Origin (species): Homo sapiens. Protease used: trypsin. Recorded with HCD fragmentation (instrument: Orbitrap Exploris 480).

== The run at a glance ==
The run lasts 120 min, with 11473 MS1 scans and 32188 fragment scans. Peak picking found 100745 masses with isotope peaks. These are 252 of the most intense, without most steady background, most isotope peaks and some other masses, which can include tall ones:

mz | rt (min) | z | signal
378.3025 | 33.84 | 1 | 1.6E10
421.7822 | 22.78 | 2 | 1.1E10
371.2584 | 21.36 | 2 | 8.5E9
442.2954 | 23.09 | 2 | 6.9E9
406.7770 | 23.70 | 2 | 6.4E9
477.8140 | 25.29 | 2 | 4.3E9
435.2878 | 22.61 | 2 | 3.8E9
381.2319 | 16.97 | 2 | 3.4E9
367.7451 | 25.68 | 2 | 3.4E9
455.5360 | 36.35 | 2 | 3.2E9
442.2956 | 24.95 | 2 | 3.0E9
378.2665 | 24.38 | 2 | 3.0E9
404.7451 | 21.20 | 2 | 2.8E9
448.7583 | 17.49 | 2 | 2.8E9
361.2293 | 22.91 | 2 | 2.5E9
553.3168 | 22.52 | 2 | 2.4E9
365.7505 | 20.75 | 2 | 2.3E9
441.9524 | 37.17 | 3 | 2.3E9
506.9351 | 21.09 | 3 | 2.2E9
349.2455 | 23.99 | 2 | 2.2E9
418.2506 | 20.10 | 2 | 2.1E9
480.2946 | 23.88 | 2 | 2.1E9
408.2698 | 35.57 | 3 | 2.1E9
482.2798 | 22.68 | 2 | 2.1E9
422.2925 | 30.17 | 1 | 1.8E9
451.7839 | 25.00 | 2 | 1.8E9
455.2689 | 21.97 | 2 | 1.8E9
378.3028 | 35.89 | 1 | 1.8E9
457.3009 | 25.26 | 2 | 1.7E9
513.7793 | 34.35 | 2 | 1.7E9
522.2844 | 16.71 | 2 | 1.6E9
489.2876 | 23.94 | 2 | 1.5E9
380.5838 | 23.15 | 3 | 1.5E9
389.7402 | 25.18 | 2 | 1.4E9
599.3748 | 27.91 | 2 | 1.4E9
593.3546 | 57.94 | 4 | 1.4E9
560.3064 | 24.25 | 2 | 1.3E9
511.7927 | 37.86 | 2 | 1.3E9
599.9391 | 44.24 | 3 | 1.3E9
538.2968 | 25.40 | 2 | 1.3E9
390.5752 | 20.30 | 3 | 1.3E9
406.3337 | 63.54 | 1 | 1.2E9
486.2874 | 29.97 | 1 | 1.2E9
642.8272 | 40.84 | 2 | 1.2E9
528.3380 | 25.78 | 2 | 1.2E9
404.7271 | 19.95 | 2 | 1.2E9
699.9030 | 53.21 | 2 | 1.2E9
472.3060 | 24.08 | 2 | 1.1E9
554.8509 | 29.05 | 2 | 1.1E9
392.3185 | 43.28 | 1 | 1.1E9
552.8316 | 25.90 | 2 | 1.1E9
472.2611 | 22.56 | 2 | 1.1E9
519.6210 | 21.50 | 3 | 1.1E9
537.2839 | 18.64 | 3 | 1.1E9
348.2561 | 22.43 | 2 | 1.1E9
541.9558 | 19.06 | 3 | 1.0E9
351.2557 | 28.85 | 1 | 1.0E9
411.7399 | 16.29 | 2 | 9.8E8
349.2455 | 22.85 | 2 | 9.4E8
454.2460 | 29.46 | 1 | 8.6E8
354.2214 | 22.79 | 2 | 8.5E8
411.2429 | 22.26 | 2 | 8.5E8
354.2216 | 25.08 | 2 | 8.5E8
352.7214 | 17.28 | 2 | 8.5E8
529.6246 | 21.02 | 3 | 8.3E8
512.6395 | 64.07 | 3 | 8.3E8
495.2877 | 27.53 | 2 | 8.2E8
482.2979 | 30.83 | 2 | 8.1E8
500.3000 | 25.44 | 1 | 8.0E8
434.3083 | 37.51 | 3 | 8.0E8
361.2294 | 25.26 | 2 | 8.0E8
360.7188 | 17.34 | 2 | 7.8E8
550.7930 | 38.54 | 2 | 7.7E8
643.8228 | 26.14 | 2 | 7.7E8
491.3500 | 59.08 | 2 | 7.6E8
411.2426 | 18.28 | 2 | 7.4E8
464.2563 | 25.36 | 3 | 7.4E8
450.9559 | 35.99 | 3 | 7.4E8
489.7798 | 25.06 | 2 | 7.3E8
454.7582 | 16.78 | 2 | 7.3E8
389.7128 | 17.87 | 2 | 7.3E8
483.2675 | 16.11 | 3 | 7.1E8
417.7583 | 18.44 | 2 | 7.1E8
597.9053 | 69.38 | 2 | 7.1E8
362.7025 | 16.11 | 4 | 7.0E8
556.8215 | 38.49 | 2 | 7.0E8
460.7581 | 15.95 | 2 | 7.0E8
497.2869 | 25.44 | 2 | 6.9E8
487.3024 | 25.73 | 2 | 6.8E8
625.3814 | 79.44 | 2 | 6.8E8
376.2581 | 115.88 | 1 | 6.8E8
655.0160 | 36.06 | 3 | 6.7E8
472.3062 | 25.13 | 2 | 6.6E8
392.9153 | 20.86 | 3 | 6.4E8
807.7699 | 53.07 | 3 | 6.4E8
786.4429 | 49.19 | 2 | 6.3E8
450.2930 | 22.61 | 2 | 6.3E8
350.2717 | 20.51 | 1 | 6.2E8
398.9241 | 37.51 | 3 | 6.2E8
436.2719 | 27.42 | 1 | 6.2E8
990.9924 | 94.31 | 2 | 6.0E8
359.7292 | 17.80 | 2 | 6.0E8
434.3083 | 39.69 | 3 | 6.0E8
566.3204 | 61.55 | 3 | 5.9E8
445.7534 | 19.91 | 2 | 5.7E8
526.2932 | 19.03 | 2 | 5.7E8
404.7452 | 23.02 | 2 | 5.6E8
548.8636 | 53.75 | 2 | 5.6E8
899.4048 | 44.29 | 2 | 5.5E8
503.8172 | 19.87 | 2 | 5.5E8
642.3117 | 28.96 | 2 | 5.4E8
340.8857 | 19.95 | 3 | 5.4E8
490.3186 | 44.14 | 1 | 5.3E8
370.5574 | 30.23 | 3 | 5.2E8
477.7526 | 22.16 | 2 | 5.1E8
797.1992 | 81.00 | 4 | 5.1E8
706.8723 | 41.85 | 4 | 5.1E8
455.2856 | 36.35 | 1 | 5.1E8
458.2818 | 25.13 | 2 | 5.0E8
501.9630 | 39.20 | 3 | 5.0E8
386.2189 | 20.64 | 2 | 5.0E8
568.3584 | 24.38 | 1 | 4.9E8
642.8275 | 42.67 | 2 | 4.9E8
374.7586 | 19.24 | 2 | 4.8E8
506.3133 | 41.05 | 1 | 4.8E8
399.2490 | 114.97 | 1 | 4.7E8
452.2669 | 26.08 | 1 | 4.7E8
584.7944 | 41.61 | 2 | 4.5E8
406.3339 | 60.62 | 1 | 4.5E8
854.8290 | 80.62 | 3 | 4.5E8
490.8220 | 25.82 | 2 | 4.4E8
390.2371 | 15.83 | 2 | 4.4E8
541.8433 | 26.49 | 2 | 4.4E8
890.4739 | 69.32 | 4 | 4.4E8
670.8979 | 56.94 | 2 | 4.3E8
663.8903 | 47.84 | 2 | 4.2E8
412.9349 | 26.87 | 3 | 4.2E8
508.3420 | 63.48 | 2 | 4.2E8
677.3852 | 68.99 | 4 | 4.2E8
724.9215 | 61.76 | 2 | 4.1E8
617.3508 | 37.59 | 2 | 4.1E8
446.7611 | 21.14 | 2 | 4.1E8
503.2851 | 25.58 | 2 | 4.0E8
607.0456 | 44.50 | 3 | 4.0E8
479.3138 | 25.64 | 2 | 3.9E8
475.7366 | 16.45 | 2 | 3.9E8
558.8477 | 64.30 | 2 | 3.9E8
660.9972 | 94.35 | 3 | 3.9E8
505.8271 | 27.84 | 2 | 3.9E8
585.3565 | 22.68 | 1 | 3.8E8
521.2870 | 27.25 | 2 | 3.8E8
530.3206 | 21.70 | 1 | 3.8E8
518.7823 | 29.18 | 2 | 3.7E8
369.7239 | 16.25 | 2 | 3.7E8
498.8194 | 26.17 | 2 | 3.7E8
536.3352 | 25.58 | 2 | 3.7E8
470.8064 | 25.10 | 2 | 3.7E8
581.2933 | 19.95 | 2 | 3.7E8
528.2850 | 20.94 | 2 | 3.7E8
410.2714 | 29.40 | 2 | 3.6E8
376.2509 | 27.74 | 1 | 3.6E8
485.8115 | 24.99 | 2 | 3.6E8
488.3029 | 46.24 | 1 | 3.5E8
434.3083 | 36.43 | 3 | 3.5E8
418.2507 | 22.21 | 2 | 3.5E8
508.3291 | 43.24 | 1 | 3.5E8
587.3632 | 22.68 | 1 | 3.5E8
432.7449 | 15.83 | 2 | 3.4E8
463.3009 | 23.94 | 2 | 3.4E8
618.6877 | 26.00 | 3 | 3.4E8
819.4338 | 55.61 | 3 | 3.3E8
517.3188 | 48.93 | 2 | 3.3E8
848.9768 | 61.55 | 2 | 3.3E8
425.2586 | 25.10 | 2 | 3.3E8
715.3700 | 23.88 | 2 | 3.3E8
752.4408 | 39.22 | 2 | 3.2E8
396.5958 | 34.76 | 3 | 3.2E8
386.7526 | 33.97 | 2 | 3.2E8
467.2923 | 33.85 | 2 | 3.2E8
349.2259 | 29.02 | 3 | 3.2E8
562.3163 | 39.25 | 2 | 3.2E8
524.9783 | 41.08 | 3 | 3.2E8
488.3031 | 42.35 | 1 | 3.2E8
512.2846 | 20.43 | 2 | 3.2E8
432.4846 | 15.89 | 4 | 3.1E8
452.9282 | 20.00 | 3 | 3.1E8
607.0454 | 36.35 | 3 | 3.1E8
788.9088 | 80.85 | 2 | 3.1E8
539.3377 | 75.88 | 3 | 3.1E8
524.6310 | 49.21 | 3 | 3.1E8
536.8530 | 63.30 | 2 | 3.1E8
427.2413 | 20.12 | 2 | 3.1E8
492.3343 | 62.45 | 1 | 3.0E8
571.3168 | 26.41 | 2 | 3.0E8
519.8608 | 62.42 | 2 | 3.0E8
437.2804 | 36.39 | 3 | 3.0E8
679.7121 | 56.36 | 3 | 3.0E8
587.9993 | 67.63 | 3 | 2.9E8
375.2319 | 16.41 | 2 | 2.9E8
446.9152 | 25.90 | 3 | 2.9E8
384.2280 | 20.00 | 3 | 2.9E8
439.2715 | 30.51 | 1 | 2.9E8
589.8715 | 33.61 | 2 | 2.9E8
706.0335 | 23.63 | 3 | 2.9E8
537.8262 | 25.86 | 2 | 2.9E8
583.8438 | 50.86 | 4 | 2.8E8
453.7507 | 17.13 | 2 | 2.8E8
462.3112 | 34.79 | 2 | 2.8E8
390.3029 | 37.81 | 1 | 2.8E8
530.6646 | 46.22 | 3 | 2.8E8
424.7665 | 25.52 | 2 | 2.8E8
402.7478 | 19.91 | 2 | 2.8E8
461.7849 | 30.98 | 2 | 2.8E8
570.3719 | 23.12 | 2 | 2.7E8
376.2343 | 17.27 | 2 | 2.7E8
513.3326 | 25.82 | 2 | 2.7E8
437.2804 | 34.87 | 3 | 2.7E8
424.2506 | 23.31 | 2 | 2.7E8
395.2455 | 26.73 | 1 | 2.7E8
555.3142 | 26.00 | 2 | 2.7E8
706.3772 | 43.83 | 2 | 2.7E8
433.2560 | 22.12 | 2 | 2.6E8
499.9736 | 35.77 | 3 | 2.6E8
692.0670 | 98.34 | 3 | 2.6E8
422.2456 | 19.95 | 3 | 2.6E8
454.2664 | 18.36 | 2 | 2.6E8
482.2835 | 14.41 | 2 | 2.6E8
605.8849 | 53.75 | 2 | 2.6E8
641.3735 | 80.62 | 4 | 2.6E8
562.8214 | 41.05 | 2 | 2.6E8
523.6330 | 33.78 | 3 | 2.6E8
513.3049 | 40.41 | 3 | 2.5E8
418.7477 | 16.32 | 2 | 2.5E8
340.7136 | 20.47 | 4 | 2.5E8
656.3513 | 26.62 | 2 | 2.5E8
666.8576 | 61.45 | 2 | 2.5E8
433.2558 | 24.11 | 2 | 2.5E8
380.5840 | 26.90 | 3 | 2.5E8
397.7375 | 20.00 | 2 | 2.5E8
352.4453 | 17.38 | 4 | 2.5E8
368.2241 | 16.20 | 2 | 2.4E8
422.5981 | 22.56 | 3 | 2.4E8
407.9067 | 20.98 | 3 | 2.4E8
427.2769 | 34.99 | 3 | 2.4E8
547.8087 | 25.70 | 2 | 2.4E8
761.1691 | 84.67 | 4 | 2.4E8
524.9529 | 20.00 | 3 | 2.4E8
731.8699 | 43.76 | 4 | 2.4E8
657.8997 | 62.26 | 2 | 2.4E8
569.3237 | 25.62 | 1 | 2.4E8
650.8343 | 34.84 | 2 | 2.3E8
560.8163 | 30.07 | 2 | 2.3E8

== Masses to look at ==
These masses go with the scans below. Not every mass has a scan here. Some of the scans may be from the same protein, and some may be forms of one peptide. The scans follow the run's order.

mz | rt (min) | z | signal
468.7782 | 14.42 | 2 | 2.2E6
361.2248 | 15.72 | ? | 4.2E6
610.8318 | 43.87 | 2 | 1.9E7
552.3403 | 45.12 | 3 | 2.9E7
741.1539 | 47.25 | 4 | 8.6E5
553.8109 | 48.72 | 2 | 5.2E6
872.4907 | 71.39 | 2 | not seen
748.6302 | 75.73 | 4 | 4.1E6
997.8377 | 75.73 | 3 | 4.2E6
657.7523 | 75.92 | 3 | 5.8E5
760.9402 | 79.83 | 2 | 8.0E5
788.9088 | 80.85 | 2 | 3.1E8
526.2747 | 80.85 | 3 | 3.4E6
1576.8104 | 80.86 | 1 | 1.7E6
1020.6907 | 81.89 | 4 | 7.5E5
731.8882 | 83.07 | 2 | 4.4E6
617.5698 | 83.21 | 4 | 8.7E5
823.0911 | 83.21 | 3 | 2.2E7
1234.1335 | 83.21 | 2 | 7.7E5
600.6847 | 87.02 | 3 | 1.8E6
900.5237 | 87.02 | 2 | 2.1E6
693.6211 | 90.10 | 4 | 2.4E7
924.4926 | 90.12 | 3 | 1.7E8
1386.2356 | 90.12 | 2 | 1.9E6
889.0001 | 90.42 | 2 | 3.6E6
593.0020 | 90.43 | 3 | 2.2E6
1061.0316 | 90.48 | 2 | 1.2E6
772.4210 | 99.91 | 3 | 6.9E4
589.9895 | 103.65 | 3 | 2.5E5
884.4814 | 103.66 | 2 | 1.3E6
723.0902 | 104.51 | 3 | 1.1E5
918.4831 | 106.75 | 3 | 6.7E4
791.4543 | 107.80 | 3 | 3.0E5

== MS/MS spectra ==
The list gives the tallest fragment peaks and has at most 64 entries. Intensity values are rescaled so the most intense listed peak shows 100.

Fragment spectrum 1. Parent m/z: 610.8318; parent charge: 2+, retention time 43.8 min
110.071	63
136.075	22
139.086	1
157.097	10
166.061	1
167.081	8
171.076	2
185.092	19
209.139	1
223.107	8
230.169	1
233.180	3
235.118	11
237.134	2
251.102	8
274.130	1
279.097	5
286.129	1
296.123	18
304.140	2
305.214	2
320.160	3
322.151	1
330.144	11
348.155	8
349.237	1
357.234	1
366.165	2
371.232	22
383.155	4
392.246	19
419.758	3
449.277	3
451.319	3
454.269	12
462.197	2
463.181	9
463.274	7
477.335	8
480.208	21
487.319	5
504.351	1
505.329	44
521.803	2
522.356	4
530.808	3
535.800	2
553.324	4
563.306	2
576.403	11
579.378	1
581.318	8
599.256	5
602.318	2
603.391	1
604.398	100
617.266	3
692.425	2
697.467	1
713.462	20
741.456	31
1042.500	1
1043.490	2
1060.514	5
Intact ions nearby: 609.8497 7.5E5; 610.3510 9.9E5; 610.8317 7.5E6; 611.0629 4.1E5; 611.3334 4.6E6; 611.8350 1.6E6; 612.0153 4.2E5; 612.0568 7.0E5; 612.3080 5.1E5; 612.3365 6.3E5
Assignment: (tmtpro)-SIVHPSYN - 99%
Labelled peaks:
m/z 110.071: immonium H
m/z 136.075: immonium Y
m/z 157.097: internal PS-CO
m/z 167.081: internal PS-H2O
m/z 185.092: internal PS
m/z 209.139: internal VH-CO
m/z 223.107: internal SY-CO
m/z 235.118: internal HP
m/z 237.134: internal VH
m/z 251.102: internal SY
m/z 279.097: y2-NH3
m/z 296.123: y2
m/z 304.140: internal HPS-H2O
m/z 305.214: intact tag
m/z 322.151: internal HPS
m/z 330.144: internal PSY-H2O
m/z 348.155: internal PSY
m/z 371.232: b4^2
m/z 383.155: y3
m/z 392.246: b1
m/z 419.758: b5^2
m/z 454.269: b6-H2O^2
m/z 462.197: y4-H2O
m/z 463.181: y4-NH3
m/z 463.274: b6^2
m/z 477.335: a2
m/z 480.208: y4
m/z 487.319: b2-H2O
m/z 505.329: b2
m/z 535.800: b7-H2O^2
m/z 576.403: a3
m/z 599.256: y5-H2O
m/z 602.318: parent-NH3^2
m/z 604.398: b3
m/z 617.266: y5
m/z 713.462: a4
m/z 741.456: b4

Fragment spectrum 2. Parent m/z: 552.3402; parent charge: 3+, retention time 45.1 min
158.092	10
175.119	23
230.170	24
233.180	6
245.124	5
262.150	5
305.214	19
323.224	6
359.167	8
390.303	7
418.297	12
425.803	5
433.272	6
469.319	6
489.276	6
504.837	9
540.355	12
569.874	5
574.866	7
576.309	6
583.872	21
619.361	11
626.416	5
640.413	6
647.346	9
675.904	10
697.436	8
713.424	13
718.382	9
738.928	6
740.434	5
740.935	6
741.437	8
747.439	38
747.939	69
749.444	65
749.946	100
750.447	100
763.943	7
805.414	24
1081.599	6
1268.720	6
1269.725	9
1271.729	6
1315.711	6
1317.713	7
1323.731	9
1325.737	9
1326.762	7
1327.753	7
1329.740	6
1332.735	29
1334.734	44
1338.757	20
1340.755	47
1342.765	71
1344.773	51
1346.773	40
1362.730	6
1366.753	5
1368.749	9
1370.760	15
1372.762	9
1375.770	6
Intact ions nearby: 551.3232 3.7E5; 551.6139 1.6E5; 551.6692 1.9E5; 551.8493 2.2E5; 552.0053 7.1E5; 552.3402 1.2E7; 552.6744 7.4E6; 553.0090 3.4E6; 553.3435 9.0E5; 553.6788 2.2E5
Assignment: (tmtpro)-LK(tmtpro)SAASLNSR - 99%
Labelled peaks:
m/z 158.092: y1-NH3
m/z 175.119: y1
m/z 245.124: y2-NH3
m/z 262.150: y2
m/z 305.214: intact tag
m/z 359.167: y3-NH3
m/z 390.303: a1
m/z 418.297: b1
m/z 425.803: b2^2
m/z 469.319: b3^2
m/z 489.276: y4
m/z 504.837: b4^2
m/z 540.355: b5^2
m/z 574.866: b6-H2O^2
m/z 576.309: y5
m/z 583.872: b6^2
m/z 619.361: y9^2
m/z 640.413: b7^2
m/z 647.346: y6
m/z 697.436: b8^2
m/z 718.382: y7
m/z 805.414: y8

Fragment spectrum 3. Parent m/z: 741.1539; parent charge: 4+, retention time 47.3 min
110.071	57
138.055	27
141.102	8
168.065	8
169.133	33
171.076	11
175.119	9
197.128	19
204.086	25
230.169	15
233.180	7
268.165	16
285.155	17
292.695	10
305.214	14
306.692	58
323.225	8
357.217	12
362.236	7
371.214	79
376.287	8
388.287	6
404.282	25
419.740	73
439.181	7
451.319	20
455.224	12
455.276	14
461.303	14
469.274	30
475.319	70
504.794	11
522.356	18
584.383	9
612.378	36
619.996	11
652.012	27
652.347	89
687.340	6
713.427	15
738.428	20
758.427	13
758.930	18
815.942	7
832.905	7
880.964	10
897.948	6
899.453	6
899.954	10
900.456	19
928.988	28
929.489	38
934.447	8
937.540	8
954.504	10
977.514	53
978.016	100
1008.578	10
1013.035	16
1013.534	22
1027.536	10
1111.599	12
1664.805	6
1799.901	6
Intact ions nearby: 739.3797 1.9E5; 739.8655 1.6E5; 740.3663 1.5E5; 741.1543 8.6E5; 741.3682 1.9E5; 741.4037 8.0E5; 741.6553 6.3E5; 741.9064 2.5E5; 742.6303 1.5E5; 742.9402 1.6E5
Assignment: (tmtpro)-VAHEPVAPPEDK(tmtpro)ESESEAK(tmtpro) - 99%
Labelled peaks:
m/z 110.071: immonium H
m/z 169.133: internal PV-CO
m/z 197.128: internal PV
m/z 268.165: internal PVA
m/z 305.214: intact tag
m/z 306.692: b3^2
m/z 371.214: b4^2
m/z 376.287: a1
m/z 404.282: b1
m/z 419.740: b5^2
m/z 439.181: internal PPED
m/z 451.319: y1
m/z 469.274: b6^2
m/z 475.319: b2
m/z 504.794: b7^2
m/z 522.356: y2
m/z 584.383: a3
m/z 612.378: b3
m/z 652.012: y12^3
m/z 738.428: y4
m/z 758.427: y8^2
m/z 758.930: y8^2 M+1
m/z 815.942: y9^2
m/z 928.988: y11^2
m/z 929.489: y11^2 M+1
m/z 937.540: b6
m/z 954.504: y6
m/z 977.514: y12^2
m/z 978.016: y12^2 M+1
m/z 1008.578: b7
m/z 1013.035: y13^2
m/z 1013.534: y13^2 M+1

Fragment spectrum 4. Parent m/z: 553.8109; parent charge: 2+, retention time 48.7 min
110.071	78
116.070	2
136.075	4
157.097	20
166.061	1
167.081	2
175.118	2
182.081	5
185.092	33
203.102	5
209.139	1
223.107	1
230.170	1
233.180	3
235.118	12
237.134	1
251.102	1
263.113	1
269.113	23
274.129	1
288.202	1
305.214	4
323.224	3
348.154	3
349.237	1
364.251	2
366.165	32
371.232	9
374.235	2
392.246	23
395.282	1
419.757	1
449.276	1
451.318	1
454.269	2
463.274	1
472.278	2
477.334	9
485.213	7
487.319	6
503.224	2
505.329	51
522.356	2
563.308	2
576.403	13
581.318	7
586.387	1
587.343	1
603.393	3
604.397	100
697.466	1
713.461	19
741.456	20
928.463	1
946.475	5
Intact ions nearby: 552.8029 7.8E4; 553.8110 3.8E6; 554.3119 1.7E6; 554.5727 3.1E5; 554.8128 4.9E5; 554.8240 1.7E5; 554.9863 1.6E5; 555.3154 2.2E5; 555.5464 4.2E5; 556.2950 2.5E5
Against scan 1, this peptide measures about 114.04 Da lighter. The peaks in common include that scan's b1, b2, b3, b4, b4^2, b5^2 and b6^2. Shifted by that mass: that scan's y2 to 182.081 (y1 here), y3 to 269.113 (y2 here), y4 to 366.165 (y3 here), y5 to 503.224 (y4 here).
Assignment: (tmtpro)-SIVHPSY - 99%
Labelled peaks:
m/z 110.071: immonium H
m/z 136.075: immonium Y
m/z 157.097: internal PS-CO
m/z 167.081: internal PS-H2O
m/z 182.081: y1
m/z 185.092: internal PS
m/z 209.139: internal VH-CO
m/z 235.118: internal HP
m/z 237.134: internal VH
m/z 251.102: y2-H2O
m/z 269.113: y2
m/z 305.214: intact tag
m/z 348.154: y3-H2O
m/z 364.251: a1
m/z 366.165: y3
m/z 371.232: b4^2
m/z 392.246: b1
m/z 419.757: b5^2
m/z 454.269: b6-H2O^2
m/z 463.274: b6^2
m/z 477.334: a2
m/z 485.213: y4-H2O
m/z 487.319: b2-H2O
m/z 503.224: y4
m/z 505.329: b2
m/z 576.403: a3
m/z 586.387: b3-H2O
m/z 604.397: b3
m/z 713.461: a4
m/z 741.456: b4

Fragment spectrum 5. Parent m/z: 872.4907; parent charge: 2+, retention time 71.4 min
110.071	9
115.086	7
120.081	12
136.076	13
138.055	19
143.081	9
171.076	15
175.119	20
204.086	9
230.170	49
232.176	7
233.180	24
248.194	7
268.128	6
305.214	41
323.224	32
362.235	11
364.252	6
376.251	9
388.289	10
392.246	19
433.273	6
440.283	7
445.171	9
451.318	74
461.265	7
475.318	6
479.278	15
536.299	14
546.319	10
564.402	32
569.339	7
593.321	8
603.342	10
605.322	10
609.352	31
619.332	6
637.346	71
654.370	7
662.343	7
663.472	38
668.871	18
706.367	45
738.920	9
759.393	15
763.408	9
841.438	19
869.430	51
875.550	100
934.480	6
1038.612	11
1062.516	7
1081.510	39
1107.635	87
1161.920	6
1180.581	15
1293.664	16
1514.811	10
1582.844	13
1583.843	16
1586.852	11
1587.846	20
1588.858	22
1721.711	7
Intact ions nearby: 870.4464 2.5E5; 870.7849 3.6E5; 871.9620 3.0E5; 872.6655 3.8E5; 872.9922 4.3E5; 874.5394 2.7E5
Assignment: (tmtpro)-SSGTS(-h2o)YPDVLK(tmtpro) - 90%
Labelled peaks:
m/z 136.076: immonium Y
m/z 143.081: internal TS(-h2o)-CO
m/z 171.076: internal TS(-h2o)
m/z 305.214: intact tag
m/z 364.252: a1
m/z 392.246: b1
m/z 445.171: internal S(-h2o)YPD
m/z 451.318: y1
m/z 461.265: b2-H2O
m/z 479.278: b2
m/z 536.299: b3
m/z 564.402: y2
m/z 609.352: a4
m/z 619.332: b4-H2O
m/z 637.346: b4
m/z 663.472: y3
m/z 706.367: b5
m/z 841.438: a6
m/z 869.430: b6
m/z 875.550: y5
m/z 1038.612: y6
m/z 1081.510: b8
m/z 1107.635: y7
m/z 1180.581: b9
m/z 1293.664: b10

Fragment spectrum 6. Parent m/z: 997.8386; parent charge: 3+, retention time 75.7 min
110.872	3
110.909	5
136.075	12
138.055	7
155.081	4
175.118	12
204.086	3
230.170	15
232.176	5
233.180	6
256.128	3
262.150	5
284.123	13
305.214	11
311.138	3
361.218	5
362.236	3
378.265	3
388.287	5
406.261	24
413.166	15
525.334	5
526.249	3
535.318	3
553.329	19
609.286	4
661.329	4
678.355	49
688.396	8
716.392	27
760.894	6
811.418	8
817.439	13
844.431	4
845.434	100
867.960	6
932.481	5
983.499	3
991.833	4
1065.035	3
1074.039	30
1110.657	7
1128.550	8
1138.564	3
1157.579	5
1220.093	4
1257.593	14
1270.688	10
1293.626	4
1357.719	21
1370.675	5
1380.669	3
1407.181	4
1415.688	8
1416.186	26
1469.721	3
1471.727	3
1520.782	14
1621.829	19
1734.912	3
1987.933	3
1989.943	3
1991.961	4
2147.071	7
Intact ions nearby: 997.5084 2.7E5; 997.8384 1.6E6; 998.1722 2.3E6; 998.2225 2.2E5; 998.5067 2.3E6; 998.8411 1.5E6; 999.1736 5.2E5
Assignment: (tmtpro)-TFYEPGEEITYSC(cam)K(tmtpro)PGYVSR - 99%
Labelled peaks:
m/z 136.075: immonium Y
m/z 155.081: internal PG
m/z 175.118: y1
m/z 262.150: y2
m/z 284.123: internal EPG
m/z 305.214: intact tag
m/z 311.138: internal FY
m/z 361.218: y3
m/z 378.265: a1
m/z 406.261: b1
m/z 413.166: internal EPGE
m/z 525.334: a2
m/z 526.249: internal PGEEI
m/z 535.318: b2-H2O
m/z 553.329: b2
m/z 661.329: y6-NH3
m/z 678.355: y6
m/z 688.396: a3
m/z 716.392: b3
m/z 760.894: y10^2
m/z 811.418: y11^2
m/z 817.439: a4
m/z 845.434: b4
m/z 867.960: y12^2
m/z 932.481: y13^2
m/z 991.833: parent-H2O^3
m/z 1065.035: y16-H2O^2
m/z 1074.039: y16^2
m/z 1110.657: y7
m/z 1128.550: b7
m/z 1138.564: y17^2
m/z 1157.579: b14^2
m/z 1220.093: y18^2
m/z 1257.593: b8
m/z 1270.688: y8
m/z 1293.626: y19^2
m/z 1357.719: y9
m/z 1370.675: b9
m/z 1471.727: b10
m/z 1520.782: y10
m/z 1621.829: y11
m/z 1734.912: y12
m/z 2147.071: y16

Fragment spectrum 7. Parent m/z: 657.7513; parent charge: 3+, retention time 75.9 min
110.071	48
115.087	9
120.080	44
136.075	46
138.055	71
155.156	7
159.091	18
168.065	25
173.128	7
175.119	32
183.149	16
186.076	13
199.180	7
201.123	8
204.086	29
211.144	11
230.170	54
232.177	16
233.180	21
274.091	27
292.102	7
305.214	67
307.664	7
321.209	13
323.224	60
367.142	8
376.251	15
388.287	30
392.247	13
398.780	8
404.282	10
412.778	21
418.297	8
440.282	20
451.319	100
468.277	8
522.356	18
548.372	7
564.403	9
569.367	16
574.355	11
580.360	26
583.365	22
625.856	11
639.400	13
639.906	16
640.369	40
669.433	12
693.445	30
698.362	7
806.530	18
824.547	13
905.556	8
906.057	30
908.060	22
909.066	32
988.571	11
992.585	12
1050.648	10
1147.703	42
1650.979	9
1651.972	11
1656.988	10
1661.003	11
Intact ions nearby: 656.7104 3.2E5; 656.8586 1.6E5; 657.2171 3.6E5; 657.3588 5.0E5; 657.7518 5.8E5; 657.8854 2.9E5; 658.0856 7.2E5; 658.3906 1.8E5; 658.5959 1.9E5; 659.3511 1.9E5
Assignment: (tmtpro)-SK(tmtpro)PPFLLEK(tmtpro) - 99%
Labelled peaks:
m/z 120.080: immonium F
m/z 305.214: intact tag
m/z 392.247: b1
m/z 412.778: b2^2
m/z 451.319: y1
m/z 574.355: y7^2
m/z 580.360: y2
m/z 583.365: b5^2
m/z 639.906: b6^2
m/z 693.445: y3
m/z 806.530: y4
m/z 824.547: b2
m/z 1050.648: y6
m/z 1147.703: y7

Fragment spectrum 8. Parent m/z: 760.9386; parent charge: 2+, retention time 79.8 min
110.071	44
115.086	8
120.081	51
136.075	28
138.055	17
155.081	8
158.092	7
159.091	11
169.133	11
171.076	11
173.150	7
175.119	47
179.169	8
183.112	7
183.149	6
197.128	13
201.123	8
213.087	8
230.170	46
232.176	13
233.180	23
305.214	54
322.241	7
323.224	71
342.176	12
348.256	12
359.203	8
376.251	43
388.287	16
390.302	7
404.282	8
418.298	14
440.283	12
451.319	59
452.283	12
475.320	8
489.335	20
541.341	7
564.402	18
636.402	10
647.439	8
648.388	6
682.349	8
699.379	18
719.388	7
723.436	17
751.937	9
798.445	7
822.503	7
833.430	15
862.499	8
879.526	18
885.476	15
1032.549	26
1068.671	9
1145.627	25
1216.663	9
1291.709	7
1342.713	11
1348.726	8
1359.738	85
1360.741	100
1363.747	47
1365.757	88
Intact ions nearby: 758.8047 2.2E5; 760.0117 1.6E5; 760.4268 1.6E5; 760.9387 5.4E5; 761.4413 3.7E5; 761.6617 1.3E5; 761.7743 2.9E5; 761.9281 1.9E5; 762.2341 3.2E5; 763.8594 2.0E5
Assignment: (tmtpro)-AIFSVGPVSPSR - 99%
Labelled peaks:
m/z 120.081: immonium F
m/z 158.092: y1-NH3
m/z 175.119: y1
m/z 305.214: intact tag
m/z 342.176: y3-NH3
m/z 348.256: a1
m/z 359.203: y3
m/z 376.251: b1
m/z 489.335: b2
m/z 636.402: b3
m/z 682.349: y7-NH3
m/z 699.379: y7
m/z 723.436: b4
m/z 751.937: parent-H2O^2
m/z 798.445: y8
m/z 822.503: b5
m/z 879.526: b6
m/z 885.476: y9
m/z 1032.549: y10
m/z 1145.627: y11

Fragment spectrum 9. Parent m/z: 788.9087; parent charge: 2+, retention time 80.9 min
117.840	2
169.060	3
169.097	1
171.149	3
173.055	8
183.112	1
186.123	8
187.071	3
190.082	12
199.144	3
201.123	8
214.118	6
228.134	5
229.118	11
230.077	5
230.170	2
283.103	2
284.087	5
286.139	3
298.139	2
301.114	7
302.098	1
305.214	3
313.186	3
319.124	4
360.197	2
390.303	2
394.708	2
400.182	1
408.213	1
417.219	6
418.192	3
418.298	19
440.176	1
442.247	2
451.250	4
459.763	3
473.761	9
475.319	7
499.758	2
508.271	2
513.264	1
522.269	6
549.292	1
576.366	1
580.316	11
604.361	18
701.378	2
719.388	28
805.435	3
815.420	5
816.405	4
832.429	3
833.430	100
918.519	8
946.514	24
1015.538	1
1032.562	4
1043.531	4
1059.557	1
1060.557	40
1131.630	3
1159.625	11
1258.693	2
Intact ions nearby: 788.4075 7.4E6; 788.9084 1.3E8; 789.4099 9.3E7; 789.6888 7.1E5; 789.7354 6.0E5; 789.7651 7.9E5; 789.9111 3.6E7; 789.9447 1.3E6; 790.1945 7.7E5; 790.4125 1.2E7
Assignment: (tmtpro)-LGEDNINVVEGN - 99%
Labelled peaks:
m/z 169.060: internal GE-H2O
m/z 171.149: internal VV-CO
m/z 173.055: y2-NH3
m/z 186.123: internal NV-CO
m/z 187.071: internal GE
m/z 190.082: y2
m/z 199.144: internal VV
m/z 201.123: internal VE-CO
m/z 214.118: internal NV
m/z 228.134: internal NI
m/z 229.118: internal VE
m/z 230.077: internal DN
m/z 286.139: internal VEG
m/z 301.114: y3-H2O
m/z 302.098: y3-NH3
m/z 305.214: intact tag
m/z 313.186: internal NVV
m/z 319.124: y3
m/z 390.303: a1
m/z 400.182: y4-H2O
m/z 418.192: y4
m/z 418.298: b1
m/z 475.319: b2
m/z 576.366: a3
m/z 604.361: b3
m/z 701.378: b4-H2O
m/z 719.388: b4
m/z 805.435: a5
m/z 815.420: b5-H2O
m/z 816.405: b5-NH3
m/z 833.430: b5
m/z 918.519: a6
m/z 946.514: b6
m/z 1032.562: a7
m/z 1043.531: b7-NH3
m/z 1060.557: b7
m/z 1131.630: a8
m/z 1159.625: b8
m/z 1258.693: b9

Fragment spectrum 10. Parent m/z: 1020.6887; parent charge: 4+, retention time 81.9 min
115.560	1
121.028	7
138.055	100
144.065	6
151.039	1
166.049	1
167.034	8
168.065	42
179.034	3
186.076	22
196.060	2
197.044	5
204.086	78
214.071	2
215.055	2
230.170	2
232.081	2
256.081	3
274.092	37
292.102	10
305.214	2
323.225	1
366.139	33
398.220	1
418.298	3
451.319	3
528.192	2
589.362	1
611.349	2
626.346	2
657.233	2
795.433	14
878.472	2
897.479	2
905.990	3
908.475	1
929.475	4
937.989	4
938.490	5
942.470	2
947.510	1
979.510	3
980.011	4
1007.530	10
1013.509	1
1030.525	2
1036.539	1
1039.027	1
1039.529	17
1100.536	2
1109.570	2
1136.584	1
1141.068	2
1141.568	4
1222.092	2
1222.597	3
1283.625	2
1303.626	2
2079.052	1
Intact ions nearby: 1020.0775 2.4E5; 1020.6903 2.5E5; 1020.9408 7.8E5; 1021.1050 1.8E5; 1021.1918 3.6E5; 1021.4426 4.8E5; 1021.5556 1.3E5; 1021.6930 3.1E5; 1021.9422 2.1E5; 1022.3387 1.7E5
Assignment: (tmtpro)-LGN(HexNAc4Hex5NeuAc2)WSAM(ox)PSC(cam)K(tmtpro) - 90%
Labelled peaks:
m/z 138.055: oxonium HexNAc fragment
m/z 144.065: oxonium HexNAc fragment
m/z 168.065: oxonium HexNAc-2H2O
m/z 186.076: oxonium HexNAc-H2O
m/z 204.086: oxonium HexNAc
m/z 274.092: oxonium NeuAc-H2O
m/z 292.102: oxonium NeuAc
m/z 305.214: intact tag
m/z 366.139: oxonium HexHexNAc
m/z 398.220: y4^2
m/z 418.298: b1
m/z 451.319: y1
m/z 528.192: oxonium Hex2HexNAc
m/z 589.362: b3
m/z 611.349: y2
m/z 657.233: oxonium HexHexNAcNeuAc
m/z 795.433: y4
m/z 878.472: y5-CH4SO
m/z 937.989: Y0^2
m/z 938.490: Y0^2 M+1
m/z 942.470: y5
m/z 1013.509: y6
m/z 1036.539: y7-CH4SO
m/z 1039.529: Y1^2
m/z 1100.536: y7
m/z 1141.068: Y2^2
m/z 1141.568: Y2^2 M+1
m/z 1222.092: Y3^2
m/z 1222.597: Y3^2 M+1

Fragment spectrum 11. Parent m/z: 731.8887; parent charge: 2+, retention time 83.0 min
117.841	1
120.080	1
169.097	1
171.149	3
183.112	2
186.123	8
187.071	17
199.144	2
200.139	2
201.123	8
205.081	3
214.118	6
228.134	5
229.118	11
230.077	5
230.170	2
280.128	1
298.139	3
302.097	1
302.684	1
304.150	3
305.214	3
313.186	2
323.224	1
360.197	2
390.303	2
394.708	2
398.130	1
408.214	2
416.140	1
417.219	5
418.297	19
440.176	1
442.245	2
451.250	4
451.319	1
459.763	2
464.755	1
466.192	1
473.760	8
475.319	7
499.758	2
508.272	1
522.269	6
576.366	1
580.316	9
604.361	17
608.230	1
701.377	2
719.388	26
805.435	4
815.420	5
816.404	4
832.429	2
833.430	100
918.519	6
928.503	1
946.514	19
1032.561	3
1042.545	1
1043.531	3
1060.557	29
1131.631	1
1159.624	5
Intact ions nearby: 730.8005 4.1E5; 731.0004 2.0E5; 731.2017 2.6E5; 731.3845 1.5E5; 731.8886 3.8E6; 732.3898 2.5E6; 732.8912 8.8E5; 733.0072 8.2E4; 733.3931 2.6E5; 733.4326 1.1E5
Compared with scan 9, the neutral mass is about 114.04 Da lighter. Recurring here: scan 9's b1, b2, b3, b4, b5, b6, b7 and b8. Moved by the same mass: that scan's y3 to 205.081 (y2 here), y4 to 304.150 (y3 here).
Assignment: (tmtpro)-LGEDNINVVEG - 99%
Labelled peaks:
m/z 171.149: internal VV-CO
m/z 186.123: internal NV-CO
m/z 187.071: y2-H2O
m/z 199.144: internal VV
m/z 200.139: internal NI-CO
m/z 201.123: internal VE-CO
m/z 205.081: y2
m/z 214.118: internal NV
m/z 228.134: internal NI
m/z 229.118: internal VE
m/z 230.077: internal DN
m/z 302.097: internal GED
m/z 304.150: y3
m/z 305.214: intact tag
m/z 313.186: internal NVV
m/z 390.303: a1
m/z 416.140: internal GEDN
m/z 418.297: b1
m/z 475.319: b2
m/z 576.366: a3
m/z 604.361: b3
m/z 701.377: b4-H2O
m/z 719.388: b4
m/z 805.435: a5
m/z 815.420: b5-H2O
m/z 816.404: b5-NH3
m/z 833.430: b5
m/z 918.519: a6
m/z 928.503: b6-H2O
m/z 946.514: b6
m/z 1032.561: a7
m/z 1042.545: b7-H2O
m/z 1043.531: b7-NH3
m/z 1060.557: b7
m/z 1131.631: a8
m/z 1159.624: b8

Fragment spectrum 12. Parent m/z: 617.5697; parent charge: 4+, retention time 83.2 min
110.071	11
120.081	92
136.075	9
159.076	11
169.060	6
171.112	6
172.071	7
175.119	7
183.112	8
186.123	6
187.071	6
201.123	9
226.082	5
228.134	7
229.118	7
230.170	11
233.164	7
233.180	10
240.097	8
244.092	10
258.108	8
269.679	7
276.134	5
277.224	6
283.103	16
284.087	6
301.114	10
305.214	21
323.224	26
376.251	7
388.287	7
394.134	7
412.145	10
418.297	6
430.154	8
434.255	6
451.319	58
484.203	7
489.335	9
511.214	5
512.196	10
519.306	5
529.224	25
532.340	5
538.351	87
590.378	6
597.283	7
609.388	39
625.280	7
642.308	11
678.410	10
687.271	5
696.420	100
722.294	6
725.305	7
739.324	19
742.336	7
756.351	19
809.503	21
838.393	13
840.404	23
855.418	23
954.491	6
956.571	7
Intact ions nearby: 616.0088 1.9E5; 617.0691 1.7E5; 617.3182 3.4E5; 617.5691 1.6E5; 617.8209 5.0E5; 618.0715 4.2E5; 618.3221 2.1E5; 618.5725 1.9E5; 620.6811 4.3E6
Assignment: LGEDNINVVEGNEQFISASK(tmtpro) - 99%
Labelled peaks:
m/z 120.081: immonium F
m/z 159.076: internal SA
m/z 169.060: internal GE-H2O
m/z 171.112: b2
m/z 172.071: internal GN
m/z 183.112: internal IS-H2O
m/z 187.071: internal GE
m/z 201.123: internal IS
m/z 226.082: internal NE-H2O
m/z 228.134: internal NI
m/z 229.118: internal VE
m/z 240.097: internal EQ-H2O
m/z 244.092: internal NE
m/z 258.108: internal EQ
m/z 269.679: y2^2
m/z 276.134: internal QF
m/z 283.103: internal EGN-H2O
m/z 301.114: internal EGN
m/z 305.214: intact tag
m/z 430.154: internal EGNE
m/z 451.319: y1
m/z 511.214: b5-H2O
m/z 512.196: b5-NH3
m/z 529.224: b5
m/z 538.351: y2
m/z 609.388: y3
m/z 625.280: b6-NH3
m/z 642.308: b6
m/z 678.410: y4-H2O
m/z 696.420: y4
m/z 739.324: b7-NH3
m/z 756.351: b7
m/z 809.503: y5
m/z 838.393: b8-NH3
m/z 855.418: b8
m/z 954.491: b9
m/z 956.571: y6

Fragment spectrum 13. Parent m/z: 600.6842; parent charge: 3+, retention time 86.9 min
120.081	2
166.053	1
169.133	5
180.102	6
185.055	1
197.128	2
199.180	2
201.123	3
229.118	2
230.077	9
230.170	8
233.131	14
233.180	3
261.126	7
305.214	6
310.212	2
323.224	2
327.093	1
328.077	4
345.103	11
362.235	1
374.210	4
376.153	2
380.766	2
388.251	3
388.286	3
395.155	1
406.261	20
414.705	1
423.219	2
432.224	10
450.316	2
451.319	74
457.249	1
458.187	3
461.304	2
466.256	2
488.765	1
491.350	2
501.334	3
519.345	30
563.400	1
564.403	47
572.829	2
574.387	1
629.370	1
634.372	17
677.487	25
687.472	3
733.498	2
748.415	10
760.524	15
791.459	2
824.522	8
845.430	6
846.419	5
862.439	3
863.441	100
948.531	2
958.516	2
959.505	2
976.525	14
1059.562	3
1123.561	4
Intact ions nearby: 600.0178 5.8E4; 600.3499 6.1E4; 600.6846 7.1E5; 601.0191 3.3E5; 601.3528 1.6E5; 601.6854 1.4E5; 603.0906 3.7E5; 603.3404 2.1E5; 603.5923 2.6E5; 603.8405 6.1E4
Assignment: (tmtpro)-TLN(deam)NDIM(ox)LIK(tmtpro) - 98%
Labelled peaks:
m/z 201.123: internal LN(deam)-CO
m/z 229.118: internal LN(deam)
m/z 230.077: internal N(deam)N
m/z 233.131: internal IM(ox)-CO
m/z 261.126: internal IM(ox)
m/z 305.214: intact tag
m/z 345.103: internal N(deam)ND
m/z 374.210: internal IM(ox)L
m/z 376.153: internal DIM(ox)
m/z 406.261: b1
m/z 451.319: y1
m/z 458.187: internal LN(deam)ND
m/z 491.350: a2
m/z 501.334: b2-H2O
m/z 519.345: b2
m/z 564.403: y2
m/z 634.372: b3
m/z 677.487: y3
m/z 748.415: b4
m/z 760.524: y4-CH4SO
m/z 824.522: y4
m/z 845.430: b5-H2O
m/z 846.419: b5-NH3
m/z 863.441: b5
m/z 948.531: a6
m/z 958.516: b6-H2O
m/z 959.505: b6-NH3
m/z 976.525: b6
m/z 1059.562: b7-CH4SO
m/z 1123.561: b7

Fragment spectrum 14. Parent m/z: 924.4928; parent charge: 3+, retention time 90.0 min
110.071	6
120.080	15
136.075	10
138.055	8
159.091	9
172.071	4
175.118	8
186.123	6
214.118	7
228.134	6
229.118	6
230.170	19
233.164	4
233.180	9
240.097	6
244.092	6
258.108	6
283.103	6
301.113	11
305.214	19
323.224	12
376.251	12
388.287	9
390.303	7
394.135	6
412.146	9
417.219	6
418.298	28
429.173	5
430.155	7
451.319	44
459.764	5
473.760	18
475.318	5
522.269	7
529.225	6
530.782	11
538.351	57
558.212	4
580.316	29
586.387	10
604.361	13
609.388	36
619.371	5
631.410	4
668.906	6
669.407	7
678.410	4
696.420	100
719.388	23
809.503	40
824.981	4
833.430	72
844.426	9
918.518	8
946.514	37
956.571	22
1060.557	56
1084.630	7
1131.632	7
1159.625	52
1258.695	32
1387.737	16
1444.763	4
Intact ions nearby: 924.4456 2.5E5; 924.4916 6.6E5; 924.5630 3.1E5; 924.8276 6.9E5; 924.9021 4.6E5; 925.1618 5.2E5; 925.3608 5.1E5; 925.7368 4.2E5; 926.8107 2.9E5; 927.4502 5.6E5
Relative to scan 12, the neutral mass is about 304.21 Da heavier. The peaks in common include that scan's y1, y2, y3, y4, y5 and y6. Shifted by that mass: scan 12's b2 to 475.318, b5 to 833.430, b6 to 946.514, b7 to 1060.557, b8 to 1159.625.
Assignment: (tmtpro)-LGEDNINVVEGNEQFISASK(tmtpro) - 99%
Labelled peaks:
m/z 120.080: immonium F
m/z 172.071: internal GN
m/z 186.123: internal NV-CO
m/z 214.118: internal NV
m/z 228.134: internal NI
m/z 229.118: internal VE
m/z 240.097: internal EQ-H2O
m/z 244.092: internal NE
m/z 258.108: internal EQ
m/z 283.103: internal EGN-H2O
m/z 301.113: internal EGN
m/z 305.214: intact tag
m/z 390.303: a1
m/z 418.298: b1
m/z 429.173: internal GNEQ
m/z 430.155: internal EGNE
m/z 451.319: y1
m/z 475.318: b2
m/z 538.351: y2
m/z 604.361: b3
m/z 609.388: y3
m/z 678.410: y4-H2O
m/z 696.420: y4
m/z 719.388: b4
m/z 809.503: y5
m/z 833.430: b5
m/z 918.518: a6
m/z 946.514: b6
m/z 956.571: y6
m/z 1060.557: b7
m/z 1084.630: y7
m/z 1131.632: a8
m/z 1159.625: b8
m/z 1258.695: b9
m/z 1387.737: b10
m/z 1444.763: b11

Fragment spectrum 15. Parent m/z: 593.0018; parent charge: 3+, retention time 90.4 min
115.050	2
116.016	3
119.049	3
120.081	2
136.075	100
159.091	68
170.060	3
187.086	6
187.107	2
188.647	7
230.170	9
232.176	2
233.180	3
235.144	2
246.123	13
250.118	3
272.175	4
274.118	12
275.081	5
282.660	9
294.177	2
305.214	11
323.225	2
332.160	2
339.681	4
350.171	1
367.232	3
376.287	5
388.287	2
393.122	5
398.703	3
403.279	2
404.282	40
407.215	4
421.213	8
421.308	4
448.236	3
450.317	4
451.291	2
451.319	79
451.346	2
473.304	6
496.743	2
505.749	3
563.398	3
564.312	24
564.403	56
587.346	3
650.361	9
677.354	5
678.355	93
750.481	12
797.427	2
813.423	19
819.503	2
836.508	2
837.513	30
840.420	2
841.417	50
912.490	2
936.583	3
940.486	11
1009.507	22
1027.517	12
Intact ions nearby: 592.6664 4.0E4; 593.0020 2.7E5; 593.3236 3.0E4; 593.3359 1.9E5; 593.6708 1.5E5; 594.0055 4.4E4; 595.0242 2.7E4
Assignment: (tmtpro)-VC(cam)NYVSWIK(tmtpro) - 99%
Labelled peaks:
m/z 136.075: immonium Y
m/z 159.091: immonium W
m/z 187.107: internal VS
m/z 246.123: internal SW-CO
m/z 274.118: internal SW
m/z 275.081: internal C(cam)N
m/z 305.214: intact tag
m/z 332.160: internal YVS-H2O
m/z 350.171: internal YVS
m/z 367.232: y3-NH3^2
m/z 376.287: a1
m/z 404.282: b1
m/z 451.319: y1
m/z 564.312: b2
m/z 564.403: y2
m/z 650.361: a3
m/z 678.355: b3
m/z 750.481: y3
m/z 813.423: a4
m/z 819.503: y4-H2O
m/z 837.513: y4
m/z 841.417: b4
m/z 912.490: a5
m/z 936.583: y5
m/z 940.486: b5
m/z 1009.507: b6-H2O
m/z 1027.517: b6

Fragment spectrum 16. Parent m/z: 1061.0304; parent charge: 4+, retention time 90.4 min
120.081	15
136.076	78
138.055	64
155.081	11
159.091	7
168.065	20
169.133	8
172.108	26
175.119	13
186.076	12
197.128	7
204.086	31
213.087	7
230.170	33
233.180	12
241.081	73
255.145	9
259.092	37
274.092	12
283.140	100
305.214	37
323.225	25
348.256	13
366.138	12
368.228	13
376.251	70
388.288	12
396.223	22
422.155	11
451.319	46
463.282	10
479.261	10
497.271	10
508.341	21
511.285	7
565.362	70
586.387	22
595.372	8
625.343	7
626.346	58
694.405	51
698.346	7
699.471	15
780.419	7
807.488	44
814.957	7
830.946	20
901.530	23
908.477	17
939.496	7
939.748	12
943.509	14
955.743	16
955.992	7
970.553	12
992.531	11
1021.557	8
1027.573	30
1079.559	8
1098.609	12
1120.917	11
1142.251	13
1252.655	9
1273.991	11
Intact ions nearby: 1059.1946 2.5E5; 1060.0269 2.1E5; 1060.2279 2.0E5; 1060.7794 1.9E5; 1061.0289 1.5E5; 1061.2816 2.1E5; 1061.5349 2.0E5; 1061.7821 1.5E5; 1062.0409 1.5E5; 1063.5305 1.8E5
Assignment: (tmtpro)-APILSDSSC(cam)K(tmtpro)SAYP(ox)GQITSNMFC(cam)AGYLEGGK(tmtpro) via the M+3 peak - 40% / (tmtpro)-APILSDSSC(cam)K(tmtpro)SAYPGQITSN(deam)M(ox)FC(cam)AGYLEGGK(tmtpro) via the M+2 peak - 30% / (tmtpro)-APILSDSSC(cam)K(tmtpro)SAYPGQ(deam)ITSNM(ox)FC(cam)AGYLEGGK(tmtpro) via the M+2 peak - 10% / (tmtpro)-APILSDSSC(cam)K(tmtpro)SAYPGQITSNM(ox)FC(cam)AGYLEGGK(tmtpro) via the M+3 peak - 5%
Labelled peaks (top candidate):
m/z 120.081: immonium F
m/z 136.076: immonium Y
m/z 305.214: intact tag
m/z 348.256: a1
m/z 376.251: b1
m/z 451.319: y1
m/z 508.341: y2
m/z 565.362: y3
m/z 586.387: b3
m/z 694.405: y4
m/z 699.471: b4
m/z 807.488: y5
m/z 901.530: b6
m/z 970.553: y6
m/z 1027.573: y7
m/z 1098.609: y8

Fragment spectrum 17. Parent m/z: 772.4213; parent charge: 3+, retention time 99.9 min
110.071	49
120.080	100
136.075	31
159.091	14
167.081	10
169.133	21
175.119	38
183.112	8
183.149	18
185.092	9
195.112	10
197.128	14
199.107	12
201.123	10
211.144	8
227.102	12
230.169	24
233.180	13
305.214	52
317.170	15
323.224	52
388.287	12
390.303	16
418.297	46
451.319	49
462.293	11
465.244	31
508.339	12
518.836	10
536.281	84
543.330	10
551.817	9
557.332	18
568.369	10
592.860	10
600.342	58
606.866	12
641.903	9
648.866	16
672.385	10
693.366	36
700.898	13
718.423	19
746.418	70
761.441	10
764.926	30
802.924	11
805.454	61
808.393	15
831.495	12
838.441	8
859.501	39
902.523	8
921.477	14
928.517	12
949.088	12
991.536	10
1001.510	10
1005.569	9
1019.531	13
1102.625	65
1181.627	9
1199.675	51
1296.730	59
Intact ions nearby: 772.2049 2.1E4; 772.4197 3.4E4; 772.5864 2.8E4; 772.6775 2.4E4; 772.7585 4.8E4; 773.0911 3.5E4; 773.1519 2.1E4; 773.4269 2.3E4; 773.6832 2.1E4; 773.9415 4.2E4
Assignment: (tmtpro)-C(cam)APIIC(cam)PPPSIPTFATLR - 99%
Labelled peaks:
m/z 120.080: immonium F
m/z 167.081: internal PS-H2O
m/z 175.119: y1
m/z 183.112: internal SI-H2O
m/z 183.149: internal PI-CO
m/z 185.092: internal PS
m/z 195.112: internal PP
m/z 199.107: internal PT
m/z 201.123: internal SI
m/z 211.144: internal PI
m/z 305.214: intact tag
m/z 465.244: b1
m/z 536.281: b2
m/z 551.817: y10^2
m/z 600.342: y11^2
m/z 648.866: y12^2
m/z 718.423: a4
m/z 746.418: b4
m/z 805.454: y7
m/z 859.501: b5
m/z 991.536: a6
m/z 1005.569: y9
m/z 1019.531: b6
m/z 1102.625: y10
m/z 1199.675: y11
m/z 1296.730: y12

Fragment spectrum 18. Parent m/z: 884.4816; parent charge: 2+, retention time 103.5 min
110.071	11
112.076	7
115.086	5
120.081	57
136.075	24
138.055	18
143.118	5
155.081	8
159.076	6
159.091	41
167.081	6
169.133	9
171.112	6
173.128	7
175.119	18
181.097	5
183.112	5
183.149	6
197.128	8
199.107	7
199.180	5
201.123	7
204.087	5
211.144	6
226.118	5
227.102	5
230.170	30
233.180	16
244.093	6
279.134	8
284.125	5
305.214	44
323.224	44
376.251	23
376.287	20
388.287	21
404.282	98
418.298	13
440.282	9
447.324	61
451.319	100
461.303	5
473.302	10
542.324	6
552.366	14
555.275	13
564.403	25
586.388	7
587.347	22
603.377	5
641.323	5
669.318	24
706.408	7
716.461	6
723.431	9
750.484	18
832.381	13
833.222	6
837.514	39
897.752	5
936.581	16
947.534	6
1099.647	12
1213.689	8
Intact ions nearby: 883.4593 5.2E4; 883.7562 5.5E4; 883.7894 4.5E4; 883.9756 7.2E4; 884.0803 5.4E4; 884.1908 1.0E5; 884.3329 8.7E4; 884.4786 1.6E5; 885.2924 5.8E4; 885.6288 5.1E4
Compared with scan 15, this peptide measures about 9.03 Da lighter. Recurring here: that scan's b1, y1, y2, y3, y4 and y5. Shifted by that mass: scan 15's b2 to 555.275, b3 to 669.318, b4 to 832.381.
Assignment: (tmtpro)-VC(triox)NYVSWIK(tmtpro) - 90%
Labelled peaks:
m/z 136.075: immonium Y
m/z 159.091: immonium W
m/z 305.214: intact tag
m/z 376.287: a1
m/z 404.282: b1
m/z 451.319: y1
m/z 555.275: b2
m/z 564.403: y2
m/z 641.323: a3
m/z 669.318: b3
m/z 750.484: y3
m/z 832.381: b4
m/z 837.514: y4
m/z 936.581: y5
m/z 1099.647: y6
m/z 1213.689: y7

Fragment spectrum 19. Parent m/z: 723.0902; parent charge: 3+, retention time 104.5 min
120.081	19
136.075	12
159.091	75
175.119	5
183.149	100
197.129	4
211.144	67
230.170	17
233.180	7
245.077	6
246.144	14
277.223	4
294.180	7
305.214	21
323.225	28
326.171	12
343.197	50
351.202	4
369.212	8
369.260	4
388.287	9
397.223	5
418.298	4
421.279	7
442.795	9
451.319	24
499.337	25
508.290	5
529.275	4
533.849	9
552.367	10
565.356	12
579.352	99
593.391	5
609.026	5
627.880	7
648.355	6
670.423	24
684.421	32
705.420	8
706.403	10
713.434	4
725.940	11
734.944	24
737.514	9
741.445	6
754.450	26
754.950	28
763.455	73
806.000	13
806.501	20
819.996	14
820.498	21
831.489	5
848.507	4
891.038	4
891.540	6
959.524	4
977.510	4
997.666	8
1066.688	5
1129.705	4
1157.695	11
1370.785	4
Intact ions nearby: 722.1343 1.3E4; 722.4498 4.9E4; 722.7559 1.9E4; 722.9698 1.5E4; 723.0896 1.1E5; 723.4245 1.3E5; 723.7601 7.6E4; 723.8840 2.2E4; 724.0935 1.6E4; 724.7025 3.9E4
Assignment: (tmtpro)-K(tmtpro)FIC(cam)PLTGLWPIN - 99%
Labelled peaks:
m/z 120.081: immonium F
m/z 159.091: immonium W
m/z 183.149: internal PL-CO
m/z 211.144: internal PL
m/z 246.144: y2
m/z 305.214: intact tag
m/z 326.171: y3-NH3
m/z 343.197: y3
m/z 369.212: internal PLTG
m/z 369.260: b1^2
m/z 397.223: internal LWP
m/z 442.795: b2^2
m/z 499.337: b3^2
m/z 529.275: y4
m/z 579.352: b4^2
m/z 627.880: b5^2
m/z 684.421: b6^2
m/z 725.940: b7-H2O^2
m/z 734.944: b7^2
m/z 737.514: b1
m/z 754.450: b8-H2O^2
m/z 754.950: b8-H2O^2 M+1
m/z 763.455: b8^2
m/z 819.996: b9^2
m/z 820.498: b9^2 M+1
m/z 997.666: b3
m/z 1129.705: a4
m/z 1157.695: b4

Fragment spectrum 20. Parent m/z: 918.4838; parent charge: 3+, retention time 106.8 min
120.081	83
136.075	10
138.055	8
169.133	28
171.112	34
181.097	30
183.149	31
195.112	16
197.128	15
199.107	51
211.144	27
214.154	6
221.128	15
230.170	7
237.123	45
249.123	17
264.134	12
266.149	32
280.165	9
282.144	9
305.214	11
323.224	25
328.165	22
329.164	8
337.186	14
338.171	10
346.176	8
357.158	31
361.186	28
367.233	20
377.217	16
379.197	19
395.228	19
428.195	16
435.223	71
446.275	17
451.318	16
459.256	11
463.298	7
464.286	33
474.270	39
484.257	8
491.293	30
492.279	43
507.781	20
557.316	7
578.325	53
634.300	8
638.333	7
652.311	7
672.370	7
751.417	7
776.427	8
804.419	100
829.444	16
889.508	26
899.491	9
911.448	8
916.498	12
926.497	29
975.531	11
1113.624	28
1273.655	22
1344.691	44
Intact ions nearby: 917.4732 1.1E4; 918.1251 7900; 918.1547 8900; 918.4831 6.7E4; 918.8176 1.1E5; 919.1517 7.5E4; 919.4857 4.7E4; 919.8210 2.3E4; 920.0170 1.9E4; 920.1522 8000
Assignment: (tmtpro)-WSPELPVC(cam)APIIC(cam)PPPSIPTFA - 99%
Labelled peaks:
m/z 120.081: immonium F
m/z 237.123: y2
m/z 264.134: internal PPS-H2O
m/z 282.144: internal PPS
m/z 305.214: intact tag
m/z 328.165: internal PTF-H2O
m/z 338.171: y3
m/z 346.176: internal PTF
m/z 357.158: internal PVC(cam)
m/z 379.197: internal PPPS
m/z 395.228: internal PPSI
m/z 428.195: internal PVC(cam)A
m/z 435.223: y4
m/z 463.298: a1
m/z 484.257: internal PIIC(cam)
m/z 491.293: b1
m/z 492.279: internal PPPSI
m/z 578.325: b2
m/z 638.333: internal PVC(cam)API
m/z 776.427: a4
m/z 804.419: b4
m/z 829.444: y8
m/z 899.491: b5-H2O
m/z 926.497: y9
m/z 1113.624: b7
m/z 1273.655: b8
m/z 1344.691: b9

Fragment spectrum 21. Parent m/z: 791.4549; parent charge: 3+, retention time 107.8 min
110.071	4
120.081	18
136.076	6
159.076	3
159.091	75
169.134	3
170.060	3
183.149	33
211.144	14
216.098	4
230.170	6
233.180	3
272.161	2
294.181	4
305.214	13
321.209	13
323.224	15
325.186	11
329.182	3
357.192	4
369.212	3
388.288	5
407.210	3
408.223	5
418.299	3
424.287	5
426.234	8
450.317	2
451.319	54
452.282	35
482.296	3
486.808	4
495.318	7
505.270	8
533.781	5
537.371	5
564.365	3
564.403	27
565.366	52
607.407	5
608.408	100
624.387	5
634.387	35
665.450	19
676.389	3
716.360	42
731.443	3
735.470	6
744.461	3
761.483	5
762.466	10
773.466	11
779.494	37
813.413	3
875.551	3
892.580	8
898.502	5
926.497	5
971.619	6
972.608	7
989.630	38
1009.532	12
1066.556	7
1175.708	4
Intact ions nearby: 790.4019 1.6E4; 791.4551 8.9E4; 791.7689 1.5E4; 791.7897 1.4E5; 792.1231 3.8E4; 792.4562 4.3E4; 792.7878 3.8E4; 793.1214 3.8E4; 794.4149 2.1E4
Assignment: (tmtpro)-FIC(triox)PLTGLWPINTLK(tmtpro) - 90%
Labelled peaks:
m/z 120.081: immonium F
m/z 159.076: internal TG
m/z 159.091: immonium W
m/z 183.149: internal PL-CO
m/z 211.144: internal PL
m/z 216.098: internal NT
m/z 272.161: internal LTG
m/z 305.214: intact tag
m/z 325.186: internal PIN
m/z 329.182: internal INT
m/z 357.192: internal GLW
m/z 369.212: internal PLTG
m/z 424.287: a1
m/z 426.234: internal PINT
m/z 451.319: y1
m/z 452.282: b1
m/z 482.296: internal PLTGL
m/z 486.808: y6-NH3^2
m/z 495.318: y6^2
m/z 537.371: a2
m/z 564.403: y2
m/z 565.366: b2
m/z 665.450: y3
m/z 716.360: b3
m/z 761.483: y4-H2O
m/z 762.466: y4-NH3
m/z 779.494: y4
m/z 813.413: b4
m/z 875.551: y5-NH3
m/z 892.580: y5
m/z 898.502: a5
m/z 926.497: b5
m/z 971.619: y6-H2O
m/z 972.608: y6-NH3
m/z 989.630: y6
m/z 1009.532: b6-H2O
m/z 1066.556: b7-H2O
m/z 1175.708: y7

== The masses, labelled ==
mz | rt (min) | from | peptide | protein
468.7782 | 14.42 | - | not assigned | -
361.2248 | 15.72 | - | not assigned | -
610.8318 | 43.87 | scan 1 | (tmtpro)-SIVHPSYN | PRSS1 of Bos taurus, a contaminant
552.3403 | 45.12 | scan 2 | (tmtpro)-LK(tmtpro)SAASLNSR | PRSS1 of Bos taurus, a contaminant
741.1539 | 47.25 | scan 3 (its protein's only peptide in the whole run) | (tmtpro)-VAHEPVAPPEDK(tmtpro)ESESEAK(tmtpro) | CDS2 (rests on one peptide)
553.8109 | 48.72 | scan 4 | (tmtpro)-SIVHPSY | PRSS1 of Bos taurus, a contaminant
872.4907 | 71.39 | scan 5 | (tmtpro)-SSGTS(-h2o)YPDVLK(tmtpro) | PRSS1 of Bos taurus, a contaminant
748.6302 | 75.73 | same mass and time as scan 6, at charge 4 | (tmtpro)-TFYEPGEEITYSC(cam)K(tmtpro)PGYVSR | APOH
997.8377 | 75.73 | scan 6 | (tmtpro)-TFYEPGEEITYSC(cam)K(tmtpro)PGYVSR | APOH
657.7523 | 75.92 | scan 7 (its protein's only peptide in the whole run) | (tmtpro)-SK(tmtpro)PPFLLEK(tmtpro) | NCKAP1L (rests on one peptide)
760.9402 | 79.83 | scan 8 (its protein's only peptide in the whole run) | (tmtpro)-AIFSVGPVSPSR | LILRB1 (or a close relative) (rests on one peptide)
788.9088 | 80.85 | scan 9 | (tmtpro)-LGEDNINVVEGN | PRSS1 of Bos taurus, a contaminant
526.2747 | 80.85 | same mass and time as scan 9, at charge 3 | (tmtpro)-LGEDNINVVEGN | PRSS1 of Bos taurus, a contaminant
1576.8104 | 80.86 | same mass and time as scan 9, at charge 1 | (tmtpro)-LGEDNINVVEGN | PRSS1 of Bos taurus, a contaminant
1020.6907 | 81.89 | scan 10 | (tmtpro)-LGN(HexNAc4Hex5NeuAc2)WSAM(ox)PSC(cam)K(tmtpro) | APOH
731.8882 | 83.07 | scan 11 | (tmtpro)-LGEDNINVVEG | PRSS1 of Bos taurus, a contaminant
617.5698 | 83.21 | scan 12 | LGEDNINVVEGNEQFISASK(tmtpro) | PRSS1 of Bos taurus, a contaminant
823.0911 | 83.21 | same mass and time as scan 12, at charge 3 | LGEDNINVVEGNEQFISASK(tmtpro) | PRSS1 of Bos taurus, a contaminant
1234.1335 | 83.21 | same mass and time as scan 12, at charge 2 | LGEDNINVVEGNEQFISASK(tmtpro) | PRSS1 of Bos taurus, a contaminant
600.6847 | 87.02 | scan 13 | (tmtpro)-TLN(deam)NDIM(ox)LIK(tmtpro) | PRSS1 of Bos taurus, a contaminant
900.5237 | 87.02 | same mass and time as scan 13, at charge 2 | (tmtpro)-TLN(deam)NDIM(ox)LIK(tmtpro) | PRSS1 of Bos taurus, a contaminant
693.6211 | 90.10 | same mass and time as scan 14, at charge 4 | (tmtpro)-LGEDNINVVEGNEQFISASK(tmtpro) | PRSS1 of Bos taurus, a contaminant
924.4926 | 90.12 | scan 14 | (tmtpro)-LGEDNINVVEGNEQFISASK(tmtpro) | PRSS1 of Bos taurus, a contaminant
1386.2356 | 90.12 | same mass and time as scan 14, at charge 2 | (tmtpro)-LGEDNINVVEGNEQFISASK(tmtpro) | PRSS1 of Bos taurus, a contaminant
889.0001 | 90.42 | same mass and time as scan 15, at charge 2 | (tmtpro)-VC(cam)NYVSWIK(tmtpro) | PRSS1 of Bos taurus, a contaminant
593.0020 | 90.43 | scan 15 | (tmtpro)-VC(cam)NYVSWIK(tmtpro) | PRSS1 of Bos taurus, a contaminant
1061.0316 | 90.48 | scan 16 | (tmtpro)-APILSDSSC(cam)K(tmtpro)SAYP(ox)GQITSNMFC(cam)AGYLEGGK(tmtpro) via the M+3 peak (modification uncertain) | PRSS1 of Bos taurus, a contaminant
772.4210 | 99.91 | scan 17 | (tmtpro)-C(cam)APIIC(cam)PPPSIPTFATLR | APOH
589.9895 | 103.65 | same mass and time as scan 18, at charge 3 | (tmtpro)-VC(triox)NYVSWIK(tmtpro) | PRSS1 of Bos taurus, a contaminant
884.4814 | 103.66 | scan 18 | (tmtpro)-VC(triox)NYVSWIK(tmtpro) | PRSS1 of Bos taurus, a contaminant
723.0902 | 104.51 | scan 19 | (tmtpro)-K(tmtpro)FIC(cam)PLTGLWPIN | APOH
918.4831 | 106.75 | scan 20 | (tmtpro)-WSPELPVC(cam)APIIC(cam)PPPSIPTFA | APOH
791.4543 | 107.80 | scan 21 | (tmtpro)-FIC(triox)PLTGLWPINTLK(tmtpro) | APOH

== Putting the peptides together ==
- Scans 1, 2, 4, 5, 9, 11, 12, 13, 14, 15, 16 and 18: 10 peptides of Serine protease 1 (PRSS1, P00760, Bos taurus), a common contaminant. These scans cover residues 73-100, 103-122, 149-159, 163-193 and 232-240 of its 246 residues.
- Scans 6, 10, 17, 19, 20 and 21: 6 peptides of Beta-2-glycoprotein 1 (APOH, P02749). These scans cover residues 39-58, 63-78, 130-154 and 251-261 of its 345 residues.